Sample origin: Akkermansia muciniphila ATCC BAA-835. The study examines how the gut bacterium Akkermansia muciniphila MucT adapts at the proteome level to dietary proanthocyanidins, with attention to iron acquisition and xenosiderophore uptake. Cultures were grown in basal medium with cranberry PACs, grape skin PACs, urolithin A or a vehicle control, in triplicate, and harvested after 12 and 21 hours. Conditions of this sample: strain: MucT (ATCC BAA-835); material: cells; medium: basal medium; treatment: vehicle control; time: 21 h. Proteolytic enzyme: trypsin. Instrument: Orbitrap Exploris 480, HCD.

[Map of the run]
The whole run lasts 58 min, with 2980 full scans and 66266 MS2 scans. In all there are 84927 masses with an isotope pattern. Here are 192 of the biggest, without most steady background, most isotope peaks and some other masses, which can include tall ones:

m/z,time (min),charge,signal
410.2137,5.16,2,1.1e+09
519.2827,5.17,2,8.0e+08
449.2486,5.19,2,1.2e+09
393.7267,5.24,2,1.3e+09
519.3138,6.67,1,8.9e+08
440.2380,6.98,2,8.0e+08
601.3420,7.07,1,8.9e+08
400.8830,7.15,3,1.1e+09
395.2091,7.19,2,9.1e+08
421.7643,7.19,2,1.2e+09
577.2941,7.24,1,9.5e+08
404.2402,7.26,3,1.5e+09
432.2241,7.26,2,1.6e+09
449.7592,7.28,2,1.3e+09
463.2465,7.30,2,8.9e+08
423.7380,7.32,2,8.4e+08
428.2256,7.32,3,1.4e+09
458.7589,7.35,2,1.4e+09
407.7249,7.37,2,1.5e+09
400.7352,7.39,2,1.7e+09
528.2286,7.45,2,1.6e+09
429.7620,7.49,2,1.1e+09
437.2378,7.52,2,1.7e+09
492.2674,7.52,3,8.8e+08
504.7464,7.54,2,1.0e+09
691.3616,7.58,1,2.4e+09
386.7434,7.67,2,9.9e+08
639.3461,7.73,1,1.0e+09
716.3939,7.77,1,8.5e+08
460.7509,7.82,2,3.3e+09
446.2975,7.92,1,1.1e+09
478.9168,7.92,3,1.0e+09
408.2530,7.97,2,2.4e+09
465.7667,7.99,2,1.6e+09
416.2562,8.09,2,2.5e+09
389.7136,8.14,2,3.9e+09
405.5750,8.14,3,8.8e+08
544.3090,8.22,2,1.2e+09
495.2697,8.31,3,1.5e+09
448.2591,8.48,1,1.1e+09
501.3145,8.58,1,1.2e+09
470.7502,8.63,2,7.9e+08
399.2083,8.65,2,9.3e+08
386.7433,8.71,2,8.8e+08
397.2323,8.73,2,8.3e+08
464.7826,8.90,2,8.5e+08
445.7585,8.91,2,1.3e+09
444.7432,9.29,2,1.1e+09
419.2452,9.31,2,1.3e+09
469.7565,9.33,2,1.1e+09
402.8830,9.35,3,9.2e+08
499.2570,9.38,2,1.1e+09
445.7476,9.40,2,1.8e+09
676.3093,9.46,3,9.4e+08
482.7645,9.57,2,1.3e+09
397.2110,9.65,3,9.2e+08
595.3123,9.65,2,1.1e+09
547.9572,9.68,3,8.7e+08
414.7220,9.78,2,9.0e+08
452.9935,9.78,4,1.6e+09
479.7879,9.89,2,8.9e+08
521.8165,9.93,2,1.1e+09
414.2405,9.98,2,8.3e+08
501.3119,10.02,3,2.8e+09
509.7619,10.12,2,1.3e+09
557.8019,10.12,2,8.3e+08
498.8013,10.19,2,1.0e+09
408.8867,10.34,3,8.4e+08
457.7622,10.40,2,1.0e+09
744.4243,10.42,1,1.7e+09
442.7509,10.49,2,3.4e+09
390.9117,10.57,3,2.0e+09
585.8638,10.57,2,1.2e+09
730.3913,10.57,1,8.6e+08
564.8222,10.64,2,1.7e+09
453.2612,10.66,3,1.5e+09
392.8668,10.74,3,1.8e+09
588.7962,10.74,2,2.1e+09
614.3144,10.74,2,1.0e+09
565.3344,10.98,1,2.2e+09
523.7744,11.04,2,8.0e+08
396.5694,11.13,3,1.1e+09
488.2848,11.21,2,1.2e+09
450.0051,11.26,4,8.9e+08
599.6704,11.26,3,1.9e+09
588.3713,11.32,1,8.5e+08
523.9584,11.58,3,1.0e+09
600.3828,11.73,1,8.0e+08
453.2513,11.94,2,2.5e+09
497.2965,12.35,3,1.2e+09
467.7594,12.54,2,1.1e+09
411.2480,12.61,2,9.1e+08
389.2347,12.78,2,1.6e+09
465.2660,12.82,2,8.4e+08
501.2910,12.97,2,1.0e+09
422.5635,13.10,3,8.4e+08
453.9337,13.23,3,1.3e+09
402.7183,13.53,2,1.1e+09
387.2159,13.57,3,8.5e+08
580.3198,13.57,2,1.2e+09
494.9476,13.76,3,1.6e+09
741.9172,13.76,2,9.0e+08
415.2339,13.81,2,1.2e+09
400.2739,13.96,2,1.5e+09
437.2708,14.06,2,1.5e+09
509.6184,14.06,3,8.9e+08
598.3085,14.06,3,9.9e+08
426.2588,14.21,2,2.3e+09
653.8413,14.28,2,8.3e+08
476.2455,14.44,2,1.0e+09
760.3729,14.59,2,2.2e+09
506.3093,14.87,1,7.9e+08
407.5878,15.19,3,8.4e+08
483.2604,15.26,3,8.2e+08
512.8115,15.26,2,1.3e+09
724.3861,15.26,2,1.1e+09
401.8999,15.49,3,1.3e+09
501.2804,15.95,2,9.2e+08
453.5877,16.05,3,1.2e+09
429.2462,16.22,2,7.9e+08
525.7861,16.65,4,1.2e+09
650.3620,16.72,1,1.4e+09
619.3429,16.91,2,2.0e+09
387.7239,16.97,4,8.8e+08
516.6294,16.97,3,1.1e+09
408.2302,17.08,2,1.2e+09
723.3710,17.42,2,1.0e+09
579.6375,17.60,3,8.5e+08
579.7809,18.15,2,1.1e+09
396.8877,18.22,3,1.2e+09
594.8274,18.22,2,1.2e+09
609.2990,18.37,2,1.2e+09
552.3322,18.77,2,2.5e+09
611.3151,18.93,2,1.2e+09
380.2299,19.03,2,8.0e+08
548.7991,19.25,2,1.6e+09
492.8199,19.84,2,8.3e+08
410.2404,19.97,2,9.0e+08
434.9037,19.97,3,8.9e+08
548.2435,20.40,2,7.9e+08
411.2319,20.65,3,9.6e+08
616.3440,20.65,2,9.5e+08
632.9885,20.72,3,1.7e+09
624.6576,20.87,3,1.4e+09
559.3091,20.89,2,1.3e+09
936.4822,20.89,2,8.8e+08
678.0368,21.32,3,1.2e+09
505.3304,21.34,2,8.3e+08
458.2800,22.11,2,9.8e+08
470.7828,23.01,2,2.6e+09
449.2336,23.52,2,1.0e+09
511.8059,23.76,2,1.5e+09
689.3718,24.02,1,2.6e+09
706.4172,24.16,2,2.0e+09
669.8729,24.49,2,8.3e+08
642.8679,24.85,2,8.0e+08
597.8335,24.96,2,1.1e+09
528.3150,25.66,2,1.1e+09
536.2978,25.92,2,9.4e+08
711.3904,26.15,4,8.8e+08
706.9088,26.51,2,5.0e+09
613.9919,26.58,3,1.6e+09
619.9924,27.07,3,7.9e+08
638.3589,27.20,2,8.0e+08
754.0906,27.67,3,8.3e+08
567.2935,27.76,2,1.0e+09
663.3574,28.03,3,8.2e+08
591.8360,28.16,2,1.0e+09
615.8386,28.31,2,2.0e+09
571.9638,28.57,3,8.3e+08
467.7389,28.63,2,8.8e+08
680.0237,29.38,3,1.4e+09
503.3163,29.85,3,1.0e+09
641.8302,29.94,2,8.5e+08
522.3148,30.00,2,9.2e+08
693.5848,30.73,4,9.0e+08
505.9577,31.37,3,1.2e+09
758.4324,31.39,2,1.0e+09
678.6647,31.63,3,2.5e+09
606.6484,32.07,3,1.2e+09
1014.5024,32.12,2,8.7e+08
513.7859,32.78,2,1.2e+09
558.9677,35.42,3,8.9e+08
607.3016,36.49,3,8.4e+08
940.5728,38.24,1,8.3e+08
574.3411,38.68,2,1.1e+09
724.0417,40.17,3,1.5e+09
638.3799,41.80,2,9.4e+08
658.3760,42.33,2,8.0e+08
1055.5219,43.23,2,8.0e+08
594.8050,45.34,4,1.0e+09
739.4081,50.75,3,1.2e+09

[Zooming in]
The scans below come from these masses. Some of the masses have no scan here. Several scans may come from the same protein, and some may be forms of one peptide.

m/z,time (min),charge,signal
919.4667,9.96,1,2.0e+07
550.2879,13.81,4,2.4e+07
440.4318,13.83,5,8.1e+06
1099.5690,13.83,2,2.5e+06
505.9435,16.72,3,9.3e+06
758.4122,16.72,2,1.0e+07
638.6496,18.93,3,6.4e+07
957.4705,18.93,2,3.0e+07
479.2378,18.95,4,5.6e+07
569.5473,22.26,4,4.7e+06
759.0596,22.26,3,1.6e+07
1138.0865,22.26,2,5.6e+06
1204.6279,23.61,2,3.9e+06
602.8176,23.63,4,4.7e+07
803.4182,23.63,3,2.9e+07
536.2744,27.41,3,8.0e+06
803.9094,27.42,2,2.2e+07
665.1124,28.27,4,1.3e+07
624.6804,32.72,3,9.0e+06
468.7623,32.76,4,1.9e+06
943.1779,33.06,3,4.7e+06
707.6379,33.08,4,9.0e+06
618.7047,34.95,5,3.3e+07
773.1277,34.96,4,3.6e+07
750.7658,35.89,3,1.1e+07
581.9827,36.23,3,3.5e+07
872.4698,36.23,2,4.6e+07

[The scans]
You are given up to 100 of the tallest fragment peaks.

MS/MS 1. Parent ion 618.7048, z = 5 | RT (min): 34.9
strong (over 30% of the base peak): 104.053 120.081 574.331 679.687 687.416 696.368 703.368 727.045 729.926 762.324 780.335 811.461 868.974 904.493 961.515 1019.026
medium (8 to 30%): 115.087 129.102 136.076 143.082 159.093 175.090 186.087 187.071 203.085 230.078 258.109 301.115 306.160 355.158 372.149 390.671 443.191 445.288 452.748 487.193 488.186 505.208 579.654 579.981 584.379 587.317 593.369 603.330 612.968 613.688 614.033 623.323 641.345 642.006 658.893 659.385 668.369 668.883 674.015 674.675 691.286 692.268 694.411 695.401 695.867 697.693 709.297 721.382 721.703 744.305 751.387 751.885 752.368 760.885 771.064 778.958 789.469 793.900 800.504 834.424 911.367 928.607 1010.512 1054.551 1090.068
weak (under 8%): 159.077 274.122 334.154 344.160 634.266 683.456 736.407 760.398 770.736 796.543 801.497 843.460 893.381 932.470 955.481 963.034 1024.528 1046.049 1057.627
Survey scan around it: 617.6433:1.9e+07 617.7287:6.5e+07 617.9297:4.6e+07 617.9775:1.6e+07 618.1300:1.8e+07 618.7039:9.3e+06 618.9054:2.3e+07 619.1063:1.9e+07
Explained peaks:
445.288  y4+
574.331  y5+ +E
687.416  y6+ +L
800.504  y7+ +I
928.607  y8+ +K
1057.627  y9+ +E
593.369  y10++ +K
658.893  y11++ +M
694.411  y12++ +A
729.926  y13++ +A
811.461  y14++ +Y
868.974  y15++ +D
579.654  y15+++
904.493  y16++ +A
603.330  y16+++
961.515  y17++ +N
641.345  y17+++
1019.026  y18++ +D
679.687  y18+++
1054.551  y19++ +A
703.368  y19+++
1090.068  y20++ +A
727.045  y20+++
770.736  y21+++ +M
505.208  b5+
709.297  b7+ +FG
780.335  b8+ +A
911.367  b9+ +M
129.102  y1-H2O+
1010.512  y18-NH3++
487.193  b5-H2O+
488.186  b5-NH3+
634.266  b6-H2O+
691.286  b7-H2O+
692.268  b7-NH3+
762.324  b8-H2O+
115.087  internal-AA-CO
143.082  internal-AA
159.077  internal-AD-CO
175.090  internal-AM-CO
186.087  internal-NA
187.071  internal-AD
203.085  internal-AM
230.078  internal-DN
258.109  internal-AAD
274.122  internal-AMA
301.115  internal-ADN
104.053  imm M
120.081  imm F
136.076  imm Y
771.064  y21+++ 13C
Likeliest peptide: QSTMGFGAMAADNADYAAMKEKILEAARK, 0.99
Source protein: ATPase AAA-2 domain protein (Amuc_0059, B2ULB6)

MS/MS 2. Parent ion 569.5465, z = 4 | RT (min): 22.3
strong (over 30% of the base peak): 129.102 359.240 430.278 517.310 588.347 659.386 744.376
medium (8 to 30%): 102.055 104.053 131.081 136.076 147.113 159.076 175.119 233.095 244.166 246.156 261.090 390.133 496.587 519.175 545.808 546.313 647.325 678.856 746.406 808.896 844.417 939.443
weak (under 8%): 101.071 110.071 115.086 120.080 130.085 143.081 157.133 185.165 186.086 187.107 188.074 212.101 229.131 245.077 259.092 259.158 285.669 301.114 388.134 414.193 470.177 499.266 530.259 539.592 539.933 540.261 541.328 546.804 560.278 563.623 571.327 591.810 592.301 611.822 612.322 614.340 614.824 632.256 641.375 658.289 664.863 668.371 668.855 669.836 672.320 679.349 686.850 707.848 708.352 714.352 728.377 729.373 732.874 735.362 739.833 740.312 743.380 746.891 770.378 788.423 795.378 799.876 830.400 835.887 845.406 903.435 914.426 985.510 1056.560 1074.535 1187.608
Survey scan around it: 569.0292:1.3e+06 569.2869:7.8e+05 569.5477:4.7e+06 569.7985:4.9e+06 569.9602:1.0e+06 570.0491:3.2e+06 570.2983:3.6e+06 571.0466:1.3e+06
Explained peaks:
175.119  y1+ +R
246.156  y2+ +A
359.240  y3+ +I
430.278  y4+ +A
517.310  y5+ +S
259.158  y5++
588.347  y6+ +A
659.386  y7+ +A
788.423  y8+ +E
261.090  b2+ +ME
390.133  b3+ +E
519.175  b4+ +E
632.256  b5+ +L
744.376  b13++
496.587  b13+++
808.896  b14++ +E
539.592  b14+++
844.417  b15++ +A
229.131  y2-NH3+
571.327  y6-NH3+
285.669  y6-H2O++
641.375  y7-H2O+
592.301  y12-H2O++
735.362  b13-H2O++
233.095  a2+
115.086  internal-AA-CO
131.081  internal-AS-CO
143.081  internal-AA
159.076  internal-AS
186.086  internal-GQ
245.077  internal-DE
259.092  internal-EE
301.114  internal-GQD
388.134  internal-EEE
101.071  imm Q
102.055  imm E
104.053  imm M
Likeliest peptide: MEEELKSKVIGQDEAASAIAR, 0.99
Source protein: ATPase AAA-2 domain protein (Amuc_0059, B2ULB6)

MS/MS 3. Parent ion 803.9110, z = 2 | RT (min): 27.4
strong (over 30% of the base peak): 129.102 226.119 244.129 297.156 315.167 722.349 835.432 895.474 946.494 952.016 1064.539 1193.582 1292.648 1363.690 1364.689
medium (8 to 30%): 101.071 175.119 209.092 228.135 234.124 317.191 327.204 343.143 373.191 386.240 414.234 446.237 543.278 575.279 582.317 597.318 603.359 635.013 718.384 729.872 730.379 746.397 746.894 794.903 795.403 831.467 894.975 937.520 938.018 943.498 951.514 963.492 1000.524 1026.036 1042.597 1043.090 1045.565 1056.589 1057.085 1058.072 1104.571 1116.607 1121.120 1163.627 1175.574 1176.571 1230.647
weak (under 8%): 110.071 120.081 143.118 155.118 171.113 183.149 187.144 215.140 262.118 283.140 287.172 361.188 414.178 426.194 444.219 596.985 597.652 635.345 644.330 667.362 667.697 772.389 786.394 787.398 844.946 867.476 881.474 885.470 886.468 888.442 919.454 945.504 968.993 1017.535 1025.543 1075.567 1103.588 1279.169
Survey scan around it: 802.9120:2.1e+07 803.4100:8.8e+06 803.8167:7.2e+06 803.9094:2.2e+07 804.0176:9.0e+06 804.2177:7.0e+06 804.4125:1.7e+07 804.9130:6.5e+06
Explained peaks:
175.119  y1+ +R
317.191  y3+ +AA
446.237  y4+ +E
575.279  y5+ +E
722.349  y6+ +F
835.432  y7+ +L
963.492  y8+ +Q
1064.539  y9+ +T
1193.582  y10+ +E
1292.648  y11+ +V
1363.690  y12+ +A
746.397  y13++ +K
244.129  b2+ +DK
315.167  b3+ +A
414.234  b4+ +V
543.278  b5+ +E
644.330  b6+ +T
772.389  b7+ +Q
885.470  b8+ +L
1175.574  y10-H2O+
226.119  b2-H2O+
297.156  b3-H2O+
287.172  a3+
386.240  a4+
794.903  p-H2O++
795.403  p-NH3++
143.118  internal-AV-CO
171.113  internal-AV
101.071  imm Q
120.081  imm F
746.894  y13++ 13C
886.468  b8+ 13C
1176.571  y10-H2O+ 13C
1364.689  y12+ 13C
Likeliest peptide: DKAVETQLFEEAAR, 0.99
Source protein: ATPase AAA-2 domain protein (Amuc_0059, B2ULB6)

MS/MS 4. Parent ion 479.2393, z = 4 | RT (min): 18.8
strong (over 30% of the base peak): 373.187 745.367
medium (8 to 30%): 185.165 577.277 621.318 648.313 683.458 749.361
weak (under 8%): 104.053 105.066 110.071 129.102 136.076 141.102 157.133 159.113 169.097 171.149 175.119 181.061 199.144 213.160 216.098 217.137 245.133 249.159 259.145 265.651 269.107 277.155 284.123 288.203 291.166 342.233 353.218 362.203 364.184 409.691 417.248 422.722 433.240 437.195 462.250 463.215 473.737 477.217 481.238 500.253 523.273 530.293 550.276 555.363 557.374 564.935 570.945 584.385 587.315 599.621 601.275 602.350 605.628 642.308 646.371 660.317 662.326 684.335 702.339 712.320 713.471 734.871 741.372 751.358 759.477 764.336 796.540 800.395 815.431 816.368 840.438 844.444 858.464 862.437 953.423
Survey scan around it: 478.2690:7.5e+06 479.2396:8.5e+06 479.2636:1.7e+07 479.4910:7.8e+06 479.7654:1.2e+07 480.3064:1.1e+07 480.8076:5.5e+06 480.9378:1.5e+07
Explained peaks:
175.119  y1+ +R
288.203  y2+ +I
417.248  y3+ +E
662.326  y5+ +NM
749.361  y6+ +S
862.437  y7+ +I
500.253  y8++ +H
684.335  y11++ +RPD
734.871  y12++ +T
605.628  y15+++ +SQM
800.395  b7+
844.444  y7-H2O+
422.722  y7-H2O++
169.097  b2-H2O+
159.113  a2+
104.053  imm M
110.071  imm H
Likeliest peptide: VSQMTRPDHISNMEIR, 0.90
Source protein: ATPase AAA-2 domain protein (Amuc_0059, B2ULB6)
Probably mixed in: MHPAIAIDGPAASGK, charge 3, m/z 479.25; its peaks: b2+ 269.107, y3+ 291.166, y4+ 362.203, y5+ 433.240, b4+ 437.195, y6+ 530.293, y7+ 587.315, b6+ 621.318, y8+ 702.339, y9+ 815.431

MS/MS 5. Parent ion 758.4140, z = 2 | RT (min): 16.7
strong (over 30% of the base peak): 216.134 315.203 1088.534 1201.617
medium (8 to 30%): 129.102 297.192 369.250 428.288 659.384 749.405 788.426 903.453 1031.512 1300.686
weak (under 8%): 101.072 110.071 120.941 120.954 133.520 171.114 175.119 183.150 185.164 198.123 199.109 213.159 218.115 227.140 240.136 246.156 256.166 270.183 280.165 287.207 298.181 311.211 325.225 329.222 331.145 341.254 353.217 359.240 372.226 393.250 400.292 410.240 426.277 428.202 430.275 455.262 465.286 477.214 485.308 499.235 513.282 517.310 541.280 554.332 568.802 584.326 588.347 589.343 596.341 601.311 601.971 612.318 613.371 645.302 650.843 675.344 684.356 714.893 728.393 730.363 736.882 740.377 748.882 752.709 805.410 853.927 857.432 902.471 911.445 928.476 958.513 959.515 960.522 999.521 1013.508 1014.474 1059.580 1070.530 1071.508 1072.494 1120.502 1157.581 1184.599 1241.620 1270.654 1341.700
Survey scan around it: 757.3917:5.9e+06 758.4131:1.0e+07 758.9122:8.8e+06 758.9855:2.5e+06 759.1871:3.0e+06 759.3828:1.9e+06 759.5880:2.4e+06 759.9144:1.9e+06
Against scan 2, the neutral mass is about 759.34 Da lighter. Shared peaks include scan 2's y1+, y2+, y3+, y4+, y5+, y6+, y7+ and y8+.
Explained peaks:
175.119  y1+ +R
246.156  y2+ +A
359.240  y3+ +I
430.275  y4+ +A
517.310  y5+ +S
588.347  y6+ +A
659.384  y7+ +A
788.426  y8+ +E
903.453  y9+ +D
1031.512  y10+ +Q
1088.534  y11+ +G
1201.617  y12+ +I
601.311  y12++
1300.686  y13+ +V
650.843  y13++
714.893  y14++ +K
216.134  b2+ +SK
315.203  b3+ +V
428.288  b4+ +I
485.308  b5+ +G
613.371  b6+ +Q
728.393  b7+ +D
857.432  b8+ +E
928.476  b9+ +A
1157.581  b12+ +ASA
1270.654  b13+ +I
1341.700  b14+ +A
1013.508  y10-H2O+
1070.530  y11-H2O+
1071.508  y11-NH3+
1184.599  y12-NH3+
198.123  b2-H2O+
199.109  b2-NH3+
297.192  b3-H2O+
596.341  b6-NH3+
911.445  b9-NH3+
287.207  a3+
400.292  a4+
749.405  p-H2O++
171.114  internal-IG
185.164  internal-VI-CO
213.159  internal-VI
256.166  internal-AIA
270.183  internal-VIG
341.254  internal-KVI
101.072  imm Q
Likeliest peptide: SKVIGQDEAASAIAR, 0.99
Source protein: ATPase AAA-2 domain protein (Amuc_0059, B2ULB6)

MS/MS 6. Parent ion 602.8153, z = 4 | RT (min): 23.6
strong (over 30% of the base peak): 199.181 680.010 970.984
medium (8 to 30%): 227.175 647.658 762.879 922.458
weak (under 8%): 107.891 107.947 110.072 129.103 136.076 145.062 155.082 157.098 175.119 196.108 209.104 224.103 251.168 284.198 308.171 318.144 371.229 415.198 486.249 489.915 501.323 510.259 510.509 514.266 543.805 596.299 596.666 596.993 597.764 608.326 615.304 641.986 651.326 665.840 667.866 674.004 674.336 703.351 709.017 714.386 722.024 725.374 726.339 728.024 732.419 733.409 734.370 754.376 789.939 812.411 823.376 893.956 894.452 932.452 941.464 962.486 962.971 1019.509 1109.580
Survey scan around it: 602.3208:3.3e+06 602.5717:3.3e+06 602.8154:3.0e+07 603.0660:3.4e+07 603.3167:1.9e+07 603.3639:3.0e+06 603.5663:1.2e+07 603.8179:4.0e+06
Explained peaks:
175.119  y1+ +R
501.323  y4+ +AVR
251.168  y4++
543.805  y10++
608.326  y11++ +E
665.840  y12++ +D
734.370  y13++ +H
489.915  y13+++
762.879  y14++ +G
812.411  y15++ +V
596.299  y16+++ +Y
922.458  y17++ +G
615.304  y17+++
970.984  y18++ +P
647.658  y18+++
1019.509  y19++ +P
680.010  y19+++
709.017  y20+++ +S
728.024  y21+++ +G
227.175  b2+ +LI
284.198  b3+ +G
371.229  b4+ +S
714.386  y6-NH3+
199.181  a2+
129.103  internal-VG-CO
145.062  internal-GS
155.082  internal-PG
157.098  internal-VG
318.144  internal-PGY
415.198  internal-PPGY
514.266  internal-PPGYV
110.072  imm H
136.076  imm Y
Likeliest peptide: LIGSPPGYVGHDEGGQLTEAVRR, 0.99
Source protein: ATPase AAA-2 domain protein (Amuc_0059, B2ULB6)

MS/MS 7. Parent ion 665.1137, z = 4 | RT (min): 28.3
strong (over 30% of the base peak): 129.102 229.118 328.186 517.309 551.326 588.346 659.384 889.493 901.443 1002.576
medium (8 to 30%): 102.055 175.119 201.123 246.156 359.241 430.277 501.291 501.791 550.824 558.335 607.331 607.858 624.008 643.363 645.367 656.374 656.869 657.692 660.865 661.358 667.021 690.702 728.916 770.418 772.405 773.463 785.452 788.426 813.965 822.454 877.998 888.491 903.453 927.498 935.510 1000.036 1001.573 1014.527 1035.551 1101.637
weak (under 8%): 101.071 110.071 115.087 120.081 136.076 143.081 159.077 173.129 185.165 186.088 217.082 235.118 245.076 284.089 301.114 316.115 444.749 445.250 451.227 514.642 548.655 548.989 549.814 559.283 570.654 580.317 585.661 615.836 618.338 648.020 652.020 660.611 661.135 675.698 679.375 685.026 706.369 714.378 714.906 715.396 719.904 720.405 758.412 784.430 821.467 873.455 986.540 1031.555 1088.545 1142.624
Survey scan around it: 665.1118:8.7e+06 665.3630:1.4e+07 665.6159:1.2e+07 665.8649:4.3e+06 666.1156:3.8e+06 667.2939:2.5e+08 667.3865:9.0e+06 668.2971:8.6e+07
Against scan 2, this peptide measures about 382.27 Da heavier. Shared peaks include that scan's y1+, y2+, y3+, y4+, y5+, y6+, y7+ and y8+. Shifted by that mass, divided by the ion's charge: scan 2's b2+ to 643.363 (b5+ here), b3+ to 772.405 (b6+ here), b4+ to 901.443 (b7+ here), b5+ to 1014.527 (b8+ here), b13++ to 935.510 (b16++ here).
Explained peaks:
175.119  y1+ +R
246.156  y2+ +A
359.241  y3+ +I
430.277  y4+ +A
517.309  y5+ +S
588.346  y6+ +A
659.384  y7+ +A
788.426  y8+ +E
903.453  y9+ +D
1088.545  y11+ +GQ
758.412  y15++
822.454  y16++ +K
643.363  b5+
772.405  b6+ +E
901.443  b7+ +E
451.227  b7++
1014.527  b8+ +L
1142.624  b9+ +K
679.375  b11++ +SK
728.916  b12++ +V
785.452  b13++ +I
813.965  b14++ +G
877.998  b15++ +Q
585.661  b15+++
935.510  b16++ +D
624.008  b16+++
1000.036  b17++ +E
667.021  b17+++
1035.551  b18++ +A
690.702  b18+++
714.378  b19+++ +A
770.418  y8-H2O+
719.904  b12-H2O++
720.405  b12-NH3++
873.455  a7+
986.540  a8+
660.611  p-H2O++++
660.865  p-NH3++++
115.087  internal-AA-CO
143.081  internal-AA
159.077  internal-AS
186.088  internal-GQ
217.082  internal-DE-CO
245.076  internal-DE
301.114  internal-GQD
316.115  internal-DEA
101.071  imm Q
102.055  imm E
Likeliest peptide: LLRMEEELKSKVIGQDEAASAIAR, 0.99
Source protein: ATPase AAA-2 domain protein (Amuc_0059, B2ULB6)

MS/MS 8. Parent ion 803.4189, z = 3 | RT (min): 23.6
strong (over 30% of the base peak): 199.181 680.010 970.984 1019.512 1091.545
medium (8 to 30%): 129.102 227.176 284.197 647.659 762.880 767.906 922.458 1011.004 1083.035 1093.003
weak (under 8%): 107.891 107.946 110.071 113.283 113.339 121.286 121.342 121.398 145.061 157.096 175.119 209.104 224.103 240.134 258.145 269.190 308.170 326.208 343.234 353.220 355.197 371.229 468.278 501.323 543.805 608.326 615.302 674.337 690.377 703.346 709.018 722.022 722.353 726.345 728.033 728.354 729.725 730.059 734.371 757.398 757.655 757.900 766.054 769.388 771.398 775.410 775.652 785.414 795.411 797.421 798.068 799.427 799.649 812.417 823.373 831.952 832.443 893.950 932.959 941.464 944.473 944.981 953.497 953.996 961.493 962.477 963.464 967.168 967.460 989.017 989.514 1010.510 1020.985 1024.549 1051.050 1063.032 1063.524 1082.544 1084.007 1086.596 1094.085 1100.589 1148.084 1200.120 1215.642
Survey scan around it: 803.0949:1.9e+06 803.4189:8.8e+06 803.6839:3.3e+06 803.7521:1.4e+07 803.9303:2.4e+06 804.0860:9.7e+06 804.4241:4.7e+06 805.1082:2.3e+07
Same neutral mass as scan 6, in a different charge state and at about the same time. Shared peaks include scan 6's y11++, y13++, y14++, y15++, y17++, y18++, y19++ and y20+++.
Explained peaks:
175.119  y1+ +R
501.323  y4+ +AVR
1086.596  y10+
543.805  y10++
1215.642  y11+ +E
608.326  y11++
734.371  y13++ +HD
762.880  y14++ +G
812.417  y15++ +V
893.950  y16++ +Y
922.458  y17++ +G
970.984  y18++ +P
1019.512  y19++ +P
1063.032  y20++ +S
709.018  y20+++
1091.545  y21++ +G
1148.084  y22++ +I
227.176  b2+ +LI
284.197  b3+ +G
371.229  b4+ +S
468.278  b5+ +P
785.414  b8+ +PGY
962.477  y18-NH3++
1010.510  y19-H2O++
1011.004  y19-NH3++
1082.544  y21-H2O++
1083.035  y21-NH3++
353.220  b4-H2O+
199.181  a2+
343.234  a4+
797.421  p-H2O+++
129.102  internal-VG-CO
145.061  internal-GS
157.096  internal-VG
240.134  internal-IGS-H2O
258.145  internal-IGS
355.197  internal-IGSP
110.071  imm H
Likeliest peptide: LIGSPPGYVGHDEGGQLTEAVRR, 0.99
Source protein: ATPase AAA-2 domain protein (Amuc_0059, B2ULB6)

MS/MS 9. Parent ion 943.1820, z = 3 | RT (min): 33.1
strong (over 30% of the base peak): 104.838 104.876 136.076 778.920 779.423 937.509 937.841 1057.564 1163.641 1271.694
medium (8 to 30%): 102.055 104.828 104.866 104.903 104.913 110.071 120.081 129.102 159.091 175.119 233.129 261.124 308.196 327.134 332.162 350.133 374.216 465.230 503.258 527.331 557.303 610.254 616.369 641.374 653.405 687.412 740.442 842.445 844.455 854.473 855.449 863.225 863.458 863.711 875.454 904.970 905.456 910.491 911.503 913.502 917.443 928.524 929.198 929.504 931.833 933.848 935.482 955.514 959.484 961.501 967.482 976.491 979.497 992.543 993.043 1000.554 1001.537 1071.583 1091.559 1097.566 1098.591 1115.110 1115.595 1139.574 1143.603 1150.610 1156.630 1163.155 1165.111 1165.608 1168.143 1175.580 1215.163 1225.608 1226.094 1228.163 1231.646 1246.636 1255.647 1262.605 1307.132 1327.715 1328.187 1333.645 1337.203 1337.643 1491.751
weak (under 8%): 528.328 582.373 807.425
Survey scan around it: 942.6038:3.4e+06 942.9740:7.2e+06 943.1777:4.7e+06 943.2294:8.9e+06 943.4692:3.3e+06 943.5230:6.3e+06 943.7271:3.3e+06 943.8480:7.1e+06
Explained peaks:
175.119  y1+ +R
374.216  y4+ +AGA
503.258  y5+ +E
844.455  y8+ +ILD
959.484  y9+ +D
1143.603  y11+ +AI
1271.694  y12+ +K
778.920  b13++
992.543  b17++
1163.155  b20++ +ILD
863.458  y16-H2O++
910.491  b8-H2O+
1327.715  b11-NH3+
937.509  p-NH3+++
102.055  imm E
110.071  imm H
120.081  imm F
136.076  imm Y
779.423  b13++ 13C
937.841  p-NH3+++ 13C
993.043  b17++ 13C
Likeliest peptide: LSHRYLTGRFLPDKAIDILDEAGAR, 0.90
Source protein: ATPase AAA-2 domain protein (Amuc_0059, B2ULB6)
Probably mixed in: ARILQASTSEVYGDPMVHPQPETYWGNVNPVGVR, charge 4, m/z 942.73; its peaks: y5+ 527.331, b5+ 582.373, y6+ 641.374, b7+ 740.442, y9+ 911.503, b9+ 928.524, b10+ 1057.564, b11+ 1156.630, b14+ 1491.751

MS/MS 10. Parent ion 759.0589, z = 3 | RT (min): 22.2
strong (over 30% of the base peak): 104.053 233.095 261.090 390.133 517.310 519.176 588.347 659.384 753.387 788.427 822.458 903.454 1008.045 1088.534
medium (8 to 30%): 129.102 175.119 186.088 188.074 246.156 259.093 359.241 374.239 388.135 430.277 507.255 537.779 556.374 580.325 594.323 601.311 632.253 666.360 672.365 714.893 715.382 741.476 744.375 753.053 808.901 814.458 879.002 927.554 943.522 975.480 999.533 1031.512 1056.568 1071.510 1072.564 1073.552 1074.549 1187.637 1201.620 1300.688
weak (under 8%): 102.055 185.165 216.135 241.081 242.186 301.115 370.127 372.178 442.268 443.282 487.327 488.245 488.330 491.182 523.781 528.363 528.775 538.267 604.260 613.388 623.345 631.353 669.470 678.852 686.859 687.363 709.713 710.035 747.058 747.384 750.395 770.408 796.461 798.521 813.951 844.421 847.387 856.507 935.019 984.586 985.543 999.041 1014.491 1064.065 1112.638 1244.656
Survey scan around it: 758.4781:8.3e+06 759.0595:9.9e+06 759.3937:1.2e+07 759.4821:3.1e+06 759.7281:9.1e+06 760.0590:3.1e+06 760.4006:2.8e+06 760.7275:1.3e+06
Same neutral mass as scan 2, at another charge and at about the same time. Shared peaks include scan 2's y1+, y2+, y3+, y4+, y5+, y6+, y7+ and y8+.
Explained peaks:
175.119  y1+ +R
246.156  y2+ +A
359.241  y3+ +I
430.277  y4+ +A
517.310  y5+ +S
588.347  y6+ +A
659.384  y7+ +A
788.427  y8+ +E
903.454  y9+ +D
1031.512  y10+ +Q
1088.534  y11+ +G
1201.620  y12+ +I
601.311  y12++
1300.688  y13+ +V
714.893  y14++ +K
822.458  y16++ +KS
879.002  y17++ +L
943.522  y18++ +E
1008.045  y19++ +E
672.365  y19+++
1072.564  y20++ +E
715.382  y20+++
261.090  b2+ +ME
390.133  b3+ +E
519.176  b4+ +E
847.387  b7+ +LKS
975.480  b8+ +K
488.245  b8++
1074.549  b9+ +V
537.779  b9++
1187.637  b10+ +I
594.323  b10++
1244.656  b11+ +G
686.859  b12++ +Q
744.375  b13++ +D
808.901  b14++ +E
844.421  b15++ +A
1014.491  y10-NH3+
507.255  y10-H2O++
1071.510  y11-NH3+
813.951  y16-NH3++
999.041  y19-H2O++
999.533  y19-NH3++
528.775  b9-H2O++
233.095  a2+
491.182  a4+
753.053  p-H2O+++
753.387  p-NH3+++
186.088  internal-GQ
216.135  internal-KS
241.081  internal-EE-H2O
242.186  internal-LK
259.093  internal-EE
301.115  internal-GQD
370.127  internal-EEE-H2O
372.178  internal-EEL
388.135  internal-EEE
102.055  imm E
104.053  imm M
687.363  b12++ 13C
814.458  y16-NH3++ 13C
Likeliest peptide: MEEELKSKVIGQDEAASAIAR, 0.99
Source protein: ATPase AAA-2 domain protein (Amuc_0059, B2ULB6)

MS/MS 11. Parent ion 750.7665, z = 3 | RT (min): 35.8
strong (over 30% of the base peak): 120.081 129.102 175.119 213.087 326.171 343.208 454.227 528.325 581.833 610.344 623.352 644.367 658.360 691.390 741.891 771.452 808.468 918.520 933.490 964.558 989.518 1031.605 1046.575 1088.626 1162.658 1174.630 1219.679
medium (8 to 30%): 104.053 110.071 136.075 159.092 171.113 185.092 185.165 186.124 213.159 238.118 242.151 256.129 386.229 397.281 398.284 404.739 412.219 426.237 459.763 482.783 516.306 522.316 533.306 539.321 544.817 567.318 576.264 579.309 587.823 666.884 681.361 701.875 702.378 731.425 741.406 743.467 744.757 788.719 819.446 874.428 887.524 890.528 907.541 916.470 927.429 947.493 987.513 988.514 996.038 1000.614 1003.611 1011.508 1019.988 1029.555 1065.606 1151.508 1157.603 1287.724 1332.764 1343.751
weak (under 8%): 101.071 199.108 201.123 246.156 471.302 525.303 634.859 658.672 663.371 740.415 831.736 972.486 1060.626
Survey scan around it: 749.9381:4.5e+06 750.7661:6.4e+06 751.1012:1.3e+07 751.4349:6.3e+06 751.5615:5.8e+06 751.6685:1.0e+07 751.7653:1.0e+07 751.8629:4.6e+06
Explained peaks:
175.119  y1+ +R
246.156  y2+ +A
623.352  y5+ +TYL
808.468  y7+ +GK
404.739  y7++
907.541  y8+ +V
964.558  y9+ +G
482.783  y9++
1065.606  y10+ +T
533.306  y10++
1162.658  y11+ +P
581.833  y11++
1219.679  y12+ +G
610.344  y12++
1332.764  y13+ +L
666.884  y13++
740.415  y14++ +F
771.452  b7+
386.229  b7++
918.520  b8+ +F
459.763  b8++
1031.605  b9+ +L
516.306  b9++
1088.626  b10+ +G
544.817  b10++
1343.751  b13+ +PTG
634.859  b12-H2O++
663.371  b13-H2O++
890.528  a8+
1003.611  a9+
1060.626  a10+
744.757  p-H2O+++
171.113  internal-IG
186.124  internal-GK
199.108  internal-PT
238.118  internal-GPT-H2O
256.129  internal-GPT
412.219  internal-PTGVG
120.081  imm F
136.075  imm Y
Likeliest peptide: RPIGSFLFLGPTGVGKTYLAR, 0.99
Source protein: ATPase AAA-2 domain protein (Amuc_0059, B2ULB6)

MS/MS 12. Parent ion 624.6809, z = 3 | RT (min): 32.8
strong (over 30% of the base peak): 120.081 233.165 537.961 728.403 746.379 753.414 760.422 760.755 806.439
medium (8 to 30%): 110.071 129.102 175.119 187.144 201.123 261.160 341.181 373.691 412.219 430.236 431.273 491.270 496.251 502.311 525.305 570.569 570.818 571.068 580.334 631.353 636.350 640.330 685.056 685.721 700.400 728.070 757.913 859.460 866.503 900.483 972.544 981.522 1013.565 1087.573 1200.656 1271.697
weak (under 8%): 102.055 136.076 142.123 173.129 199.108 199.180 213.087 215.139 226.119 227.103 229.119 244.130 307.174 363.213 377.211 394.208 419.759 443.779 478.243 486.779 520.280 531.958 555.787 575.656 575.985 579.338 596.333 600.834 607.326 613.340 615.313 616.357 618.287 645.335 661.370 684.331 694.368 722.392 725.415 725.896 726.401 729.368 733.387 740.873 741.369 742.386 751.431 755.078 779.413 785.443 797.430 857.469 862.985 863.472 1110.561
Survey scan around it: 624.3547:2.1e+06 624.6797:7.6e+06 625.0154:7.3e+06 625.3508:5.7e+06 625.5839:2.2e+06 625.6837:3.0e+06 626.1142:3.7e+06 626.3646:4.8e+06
Explained peaks:
431.273  y4+
502.311  y5+ +A
631.353  y6+ +E
746.379  y7+ +D
373.691  y7++
859.460  y8+ +L
430.236  y8++
972.544  y9+ +I
486.779  y9++
1087.573  y10+ +D
1200.656  y11+ +I
600.834  y11++
1271.697  y12+ +A
636.350  y12++
700.400  y13++ +K
757.913  y14++ +D
806.439  y15++ +P
537.961  y15+++
862.985  y16++ +L
575.656  y16+++
261.160  b2+ +FL
900.483  b8+
1013.565  b9+ +I
129.102  y1-H2O+
613.340  y6-H2O+
307.174  y6-H2O++
797.430  y15-H2O++
233.165  a2+
201.123  internal-ID-CO
213.087  internal-PD
229.119  internal-ID
244.130  internal-DK
341.181  internal-PDK
412.219  internal-PDKA
525.305  internal-PDKAI
640.330  internal-PDKAID
102.055  imm E
120.081  imm F
575.985  y16+++ 13C
Likeliest peptide: FLPDKAIDILDEAGARK, 0.99
Source protein: ATPase AAA-2 domain protein (Amuc_0059, B2ULB6)

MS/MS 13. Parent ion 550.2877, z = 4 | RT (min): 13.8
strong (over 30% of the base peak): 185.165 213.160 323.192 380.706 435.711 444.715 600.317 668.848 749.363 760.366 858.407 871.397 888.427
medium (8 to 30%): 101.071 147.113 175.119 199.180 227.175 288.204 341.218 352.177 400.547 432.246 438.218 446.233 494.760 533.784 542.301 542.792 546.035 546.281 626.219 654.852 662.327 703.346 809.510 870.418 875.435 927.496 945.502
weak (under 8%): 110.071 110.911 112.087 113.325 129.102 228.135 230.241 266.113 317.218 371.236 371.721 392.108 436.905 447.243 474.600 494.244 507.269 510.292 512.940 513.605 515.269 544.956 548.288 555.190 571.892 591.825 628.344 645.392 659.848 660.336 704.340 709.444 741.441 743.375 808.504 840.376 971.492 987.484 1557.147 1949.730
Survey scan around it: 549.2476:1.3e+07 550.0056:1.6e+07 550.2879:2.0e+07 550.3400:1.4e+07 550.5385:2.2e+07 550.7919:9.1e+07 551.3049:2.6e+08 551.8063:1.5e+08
Compared with scan 4, the neutral mass is about 284.19 Da heavier. Recurring here: scan 4's y1+, y2+, y5+ and y6+.
Explained peaks:
175.119  y1+ +R
288.204  y2+ +I
548.288  y4+ +ME
662.327  y5+ +N
749.363  y6+ +S
600.317  b10++
400.547  b10+++
668.848  b11++ +H
446.233  b11+++
512.940  b13+++ +IS
659.848  b11-H2O++
660.336  b11-NH3++
546.035  p-NH3++++
101.071  imm Q
110.071  imm H
112.087  imm R-NH3
546.281  p-NH3++++ 13C
Likeliest peptide: KRVSQMTRPDHISNMEIR, 0.90
Source protein: ATPase AAA-2 domain protein (Amuc_0059, B2ULB6)

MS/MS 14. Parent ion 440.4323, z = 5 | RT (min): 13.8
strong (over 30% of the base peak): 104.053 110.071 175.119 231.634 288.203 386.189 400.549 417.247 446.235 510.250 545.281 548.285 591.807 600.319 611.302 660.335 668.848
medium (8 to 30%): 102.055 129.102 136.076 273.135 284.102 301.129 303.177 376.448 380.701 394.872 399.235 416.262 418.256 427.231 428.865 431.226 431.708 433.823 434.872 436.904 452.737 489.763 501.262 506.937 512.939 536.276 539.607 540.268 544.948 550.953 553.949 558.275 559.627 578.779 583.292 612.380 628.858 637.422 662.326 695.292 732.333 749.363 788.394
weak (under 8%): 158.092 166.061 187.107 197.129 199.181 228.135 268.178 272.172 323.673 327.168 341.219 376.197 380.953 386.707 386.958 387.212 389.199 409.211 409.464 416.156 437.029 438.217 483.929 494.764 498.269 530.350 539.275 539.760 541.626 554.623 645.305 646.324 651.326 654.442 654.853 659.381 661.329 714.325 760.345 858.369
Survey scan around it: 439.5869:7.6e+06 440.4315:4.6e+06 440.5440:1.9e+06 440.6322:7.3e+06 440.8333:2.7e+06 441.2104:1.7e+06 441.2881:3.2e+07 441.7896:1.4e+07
The same neutral mass as scan 13, in a different charge state and at about the same time. Recurring here: scan 13's b11++, b11+++, b13+++, y1+, y2+, y4+, y5+ and y6+.
Explained peaks:
175.119  y1+ +R
288.203  y2+ +I
417.247  y3+ +E
548.285  y4+ +M
662.326  y5+ +N
749.363  y6+ +S
600.319  b10++
400.549  b10+++
668.848  b11++ +H
446.235  b11+++
483.929  b12+++ +I
512.939  b13+++ +S
550.953  b14+++ +N
158.092  y1-NH3+
399.235  y3-H2O+
645.305  y5-NH3+
732.333  y6-NH3+
268.178  b2-NH3+
591.807  b10-NH3++
660.335  b11-NH3++
437.029  p-NH3^5
187.107  internal-VS
389.199  internal-MTR
102.055  imm E
104.053  imm M
110.071  imm H
Likeliest peptide: KRVSQMTRPDHISNMEIR, 0.90
Source protein: ATPase AAA-2 domain protein (Amuc_0059, B2ULB6)

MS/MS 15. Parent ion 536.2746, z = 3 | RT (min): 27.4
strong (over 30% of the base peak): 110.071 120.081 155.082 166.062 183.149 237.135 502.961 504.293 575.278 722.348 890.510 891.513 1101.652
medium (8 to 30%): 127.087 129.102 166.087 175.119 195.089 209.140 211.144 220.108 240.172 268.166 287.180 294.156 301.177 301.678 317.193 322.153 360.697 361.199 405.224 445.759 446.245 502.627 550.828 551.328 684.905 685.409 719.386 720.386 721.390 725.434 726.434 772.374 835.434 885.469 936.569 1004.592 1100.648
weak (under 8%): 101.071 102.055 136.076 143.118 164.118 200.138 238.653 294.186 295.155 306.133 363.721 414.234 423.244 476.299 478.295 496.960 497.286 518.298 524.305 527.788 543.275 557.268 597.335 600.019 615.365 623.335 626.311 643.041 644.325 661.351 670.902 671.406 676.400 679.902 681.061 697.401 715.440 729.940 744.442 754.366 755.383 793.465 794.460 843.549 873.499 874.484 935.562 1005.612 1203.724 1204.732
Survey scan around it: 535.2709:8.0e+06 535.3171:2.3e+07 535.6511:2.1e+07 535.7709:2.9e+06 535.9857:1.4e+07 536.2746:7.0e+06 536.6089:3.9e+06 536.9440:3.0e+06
Same neutral mass as scan 3, at another charge and at about the same time. The peaks in common include scan 3's b6+, b7+, b8+, y1+, y3+, y5+, y6+ and y7+.
Explained peaks:
175.119  y1+ +R
317.193  y3+ +AA
575.278  y5+ +EE
722.348  y6+ +F
835.434  y7+ +L
414.234  b4+
543.275  b5+ +E
644.325  b6+ +T
772.374  b7+ +Q
885.469  b8+ +L
557.268  y5-H2O+
626.311  b6-H2O+
754.366  b7-H2O+
101.071  imm Q
102.055  imm E
120.081  imm F
Likeliest peptide: DKAVETQLFEEAAR, 0.99
Source protein: ATPase AAA-2 domain protein (Amuc_0059, B2ULB6)

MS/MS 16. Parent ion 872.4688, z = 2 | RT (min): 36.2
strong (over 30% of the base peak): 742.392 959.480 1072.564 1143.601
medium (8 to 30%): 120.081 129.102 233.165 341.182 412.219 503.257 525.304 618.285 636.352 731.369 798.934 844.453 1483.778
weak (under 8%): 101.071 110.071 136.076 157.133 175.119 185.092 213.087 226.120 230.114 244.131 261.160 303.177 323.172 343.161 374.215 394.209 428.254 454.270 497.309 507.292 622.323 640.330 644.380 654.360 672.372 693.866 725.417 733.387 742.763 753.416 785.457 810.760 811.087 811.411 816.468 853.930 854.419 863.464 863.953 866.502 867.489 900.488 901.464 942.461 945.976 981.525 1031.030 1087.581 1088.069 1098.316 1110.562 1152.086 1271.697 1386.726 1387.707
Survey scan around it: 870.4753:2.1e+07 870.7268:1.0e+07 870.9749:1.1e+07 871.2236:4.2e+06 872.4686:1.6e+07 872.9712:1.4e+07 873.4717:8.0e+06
Against scan 12, the neutral mass is about 128.10 Da lighter. Recurring here: that scan's b2+ and b8+. Shifted by that mass: that scan's y4+ to 303.177 (y3+ here), y5+ to 374.215 (y4+ here), y6+ to 503.257 (y5+ here), y7+ to 618.285 (y6+ here), y8+ to 731.369 (y7+ here).
Explained peaks:
175.119  y1+ +R
303.177  y3+ +GA
374.215  y4+ +A
503.257  y5+ +E
618.285  y6+ +D
731.369  y7+ +L
844.453  y8+ +I
959.480  y9+ +D
1072.564  y10+ +I
1143.601  y11+ +A
1271.697  y12+ +K
636.352  y12++
1386.726  y13+ +D
693.866  y13++
1483.778  y14+ +P
742.392  y14++
798.934  y15++ +L
261.160  b2+ +FL
672.372  b6+
785.457  b7+ +I
900.488  b8+ +D
507.292  b9++ +I
942.461  y9-NH3+
733.387  y14-H2O++
654.360  b6-H2O+
233.165  a2+
644.380  a6+
863.464  p-H2O++
863.953  p-NH3++
185.092  internal-PD-CO
213.087  internal-PD
244.131  internal-DK
341.182  internal-PDK
412.219  internal-PDKA
428.254  internal-DKAI
454.270  internal-LPDK
525.304  internal-PDKAI
640.330  internal-PDKAID
120.081  imm F
Likeliest peptide: FLPDKAIDILDEAGAR, 0.99
Source protein: ATPase AAA-2 domain protein (Amuc_0059, B2ULB6)

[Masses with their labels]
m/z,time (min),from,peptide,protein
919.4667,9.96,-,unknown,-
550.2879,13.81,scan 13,KRVSQMTRPDHISNMEIR,ATPase AAA-2 domain protein (B2ULB6)
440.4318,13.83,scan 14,KRVSQMTRPDHISNMEIR,ATPase AAA-2 domain protein (B2ULB6)
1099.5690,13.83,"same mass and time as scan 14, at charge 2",KRVSQMTRPDHISNMEIR,ATPase AAA-2 domain protein (B2ULB6)
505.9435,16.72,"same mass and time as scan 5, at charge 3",SKVIGQDEAASAIAR,ATPase AAA-2 domain protein (B2ULB6)
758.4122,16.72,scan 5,SKVIGQDEAASAIAR,ATPase AAA-2 domain protein (B2ULB6)
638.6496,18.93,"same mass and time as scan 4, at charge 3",VSQMTRPDHISNMEIR,ATPase AAA-2 domain protein (B2ULB6)
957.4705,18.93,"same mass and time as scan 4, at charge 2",VSQMTRPDHISNMEIR,ATPase AAA-2 domain protein (B2ULB6)
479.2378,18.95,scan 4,VSQMTRPDHISNMEIR,ATPase AAA-2 domain protein (B2ULB6)
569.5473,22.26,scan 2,MEEELKSKVIGQDEAASAIAR,ATPase AAA-2 domain protein (B2ULB6)
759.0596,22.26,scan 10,MEEELKSKVIGQDEAASAIAR,ATPase AAA-2 domain protein (B2ULB6)
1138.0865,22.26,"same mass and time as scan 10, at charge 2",MEEELKSKVIGQDEAASAIAR,ATPase AAA-2 domain protein (B2ULB6)
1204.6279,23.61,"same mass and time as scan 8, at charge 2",LIGSPPGYVGHDEGGQLTEAVRR,ATPase AAA-2 domain protein (B2ULB6)
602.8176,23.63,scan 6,LIGSPPGYVGHDEGGQLTEAVRR,ATPase AAA-2 domain protein (B2ULB6)
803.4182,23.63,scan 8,LIGSPPGYVGHDEGGQLTEAVRR,ATPase AAA-2 domain protein (B2ULB6)
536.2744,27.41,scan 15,DKAVETQLFEEAAR,ATPase AAA-2 domain protein (B2ULB6)
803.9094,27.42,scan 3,DKAVETQLFEEAAR,ATPase AAA-2 domain protein (B2ULB6)
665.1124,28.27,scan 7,LLRMEEELKSKVIGQDEAASAIAR,ATPase AAA-2 domain protein (B2ULB6)
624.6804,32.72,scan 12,FLPDKAIDILDEAGARK,ATPase AAA-2 domain protein (B2ULB6)
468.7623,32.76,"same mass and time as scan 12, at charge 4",FLPDKAIDILDEAGARK,ATPase AAA-2 domain protein (B2ULB6)
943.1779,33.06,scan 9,LSHRYLTGRFLPDKAIDILDEAGAR,ATPase AAA-2 domain protein (B2ULB6)
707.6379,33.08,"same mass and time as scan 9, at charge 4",LSHRYLTGRFLPDKAIDILDEAGAR,ATPase AAA-2 domain protein (B2ULB6)
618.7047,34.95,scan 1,QSTMGFGAMAADNADYAAMKEKILEAARK,ATPase AAA-2 domain protein (B2ULB6)
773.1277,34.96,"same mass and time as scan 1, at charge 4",QSTMGFGAMAADNADYAAMKEKILEAARK,ATPase AAA-2 domain protein (B2ULB6)
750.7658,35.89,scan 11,RPIGSFLFLGPTGVGKTYLAR,ATPase AAA-2 domain protein (B2ULB6)
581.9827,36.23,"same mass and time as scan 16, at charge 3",FLPDKAIDILDEAGAR,ATPase AAA-2 domain protein (B2ULB6)
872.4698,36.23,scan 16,FLPDKAIDILDEAGAR,ATPase AAA-2 domain protein (B2ULB6)

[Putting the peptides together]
- Scans 1, 2, 3, 4, 5, 6, 7, 8, 9, 10, 11, 12, 13, 14, 15 and 16: 12 peptides of ATPase AAA-2 domain protein (Amuc_0059, B2ULB6). These scans cover residues 406-448, 457-470, 528-551, 565-585, 615-637 and 697-725 of its 860 residues.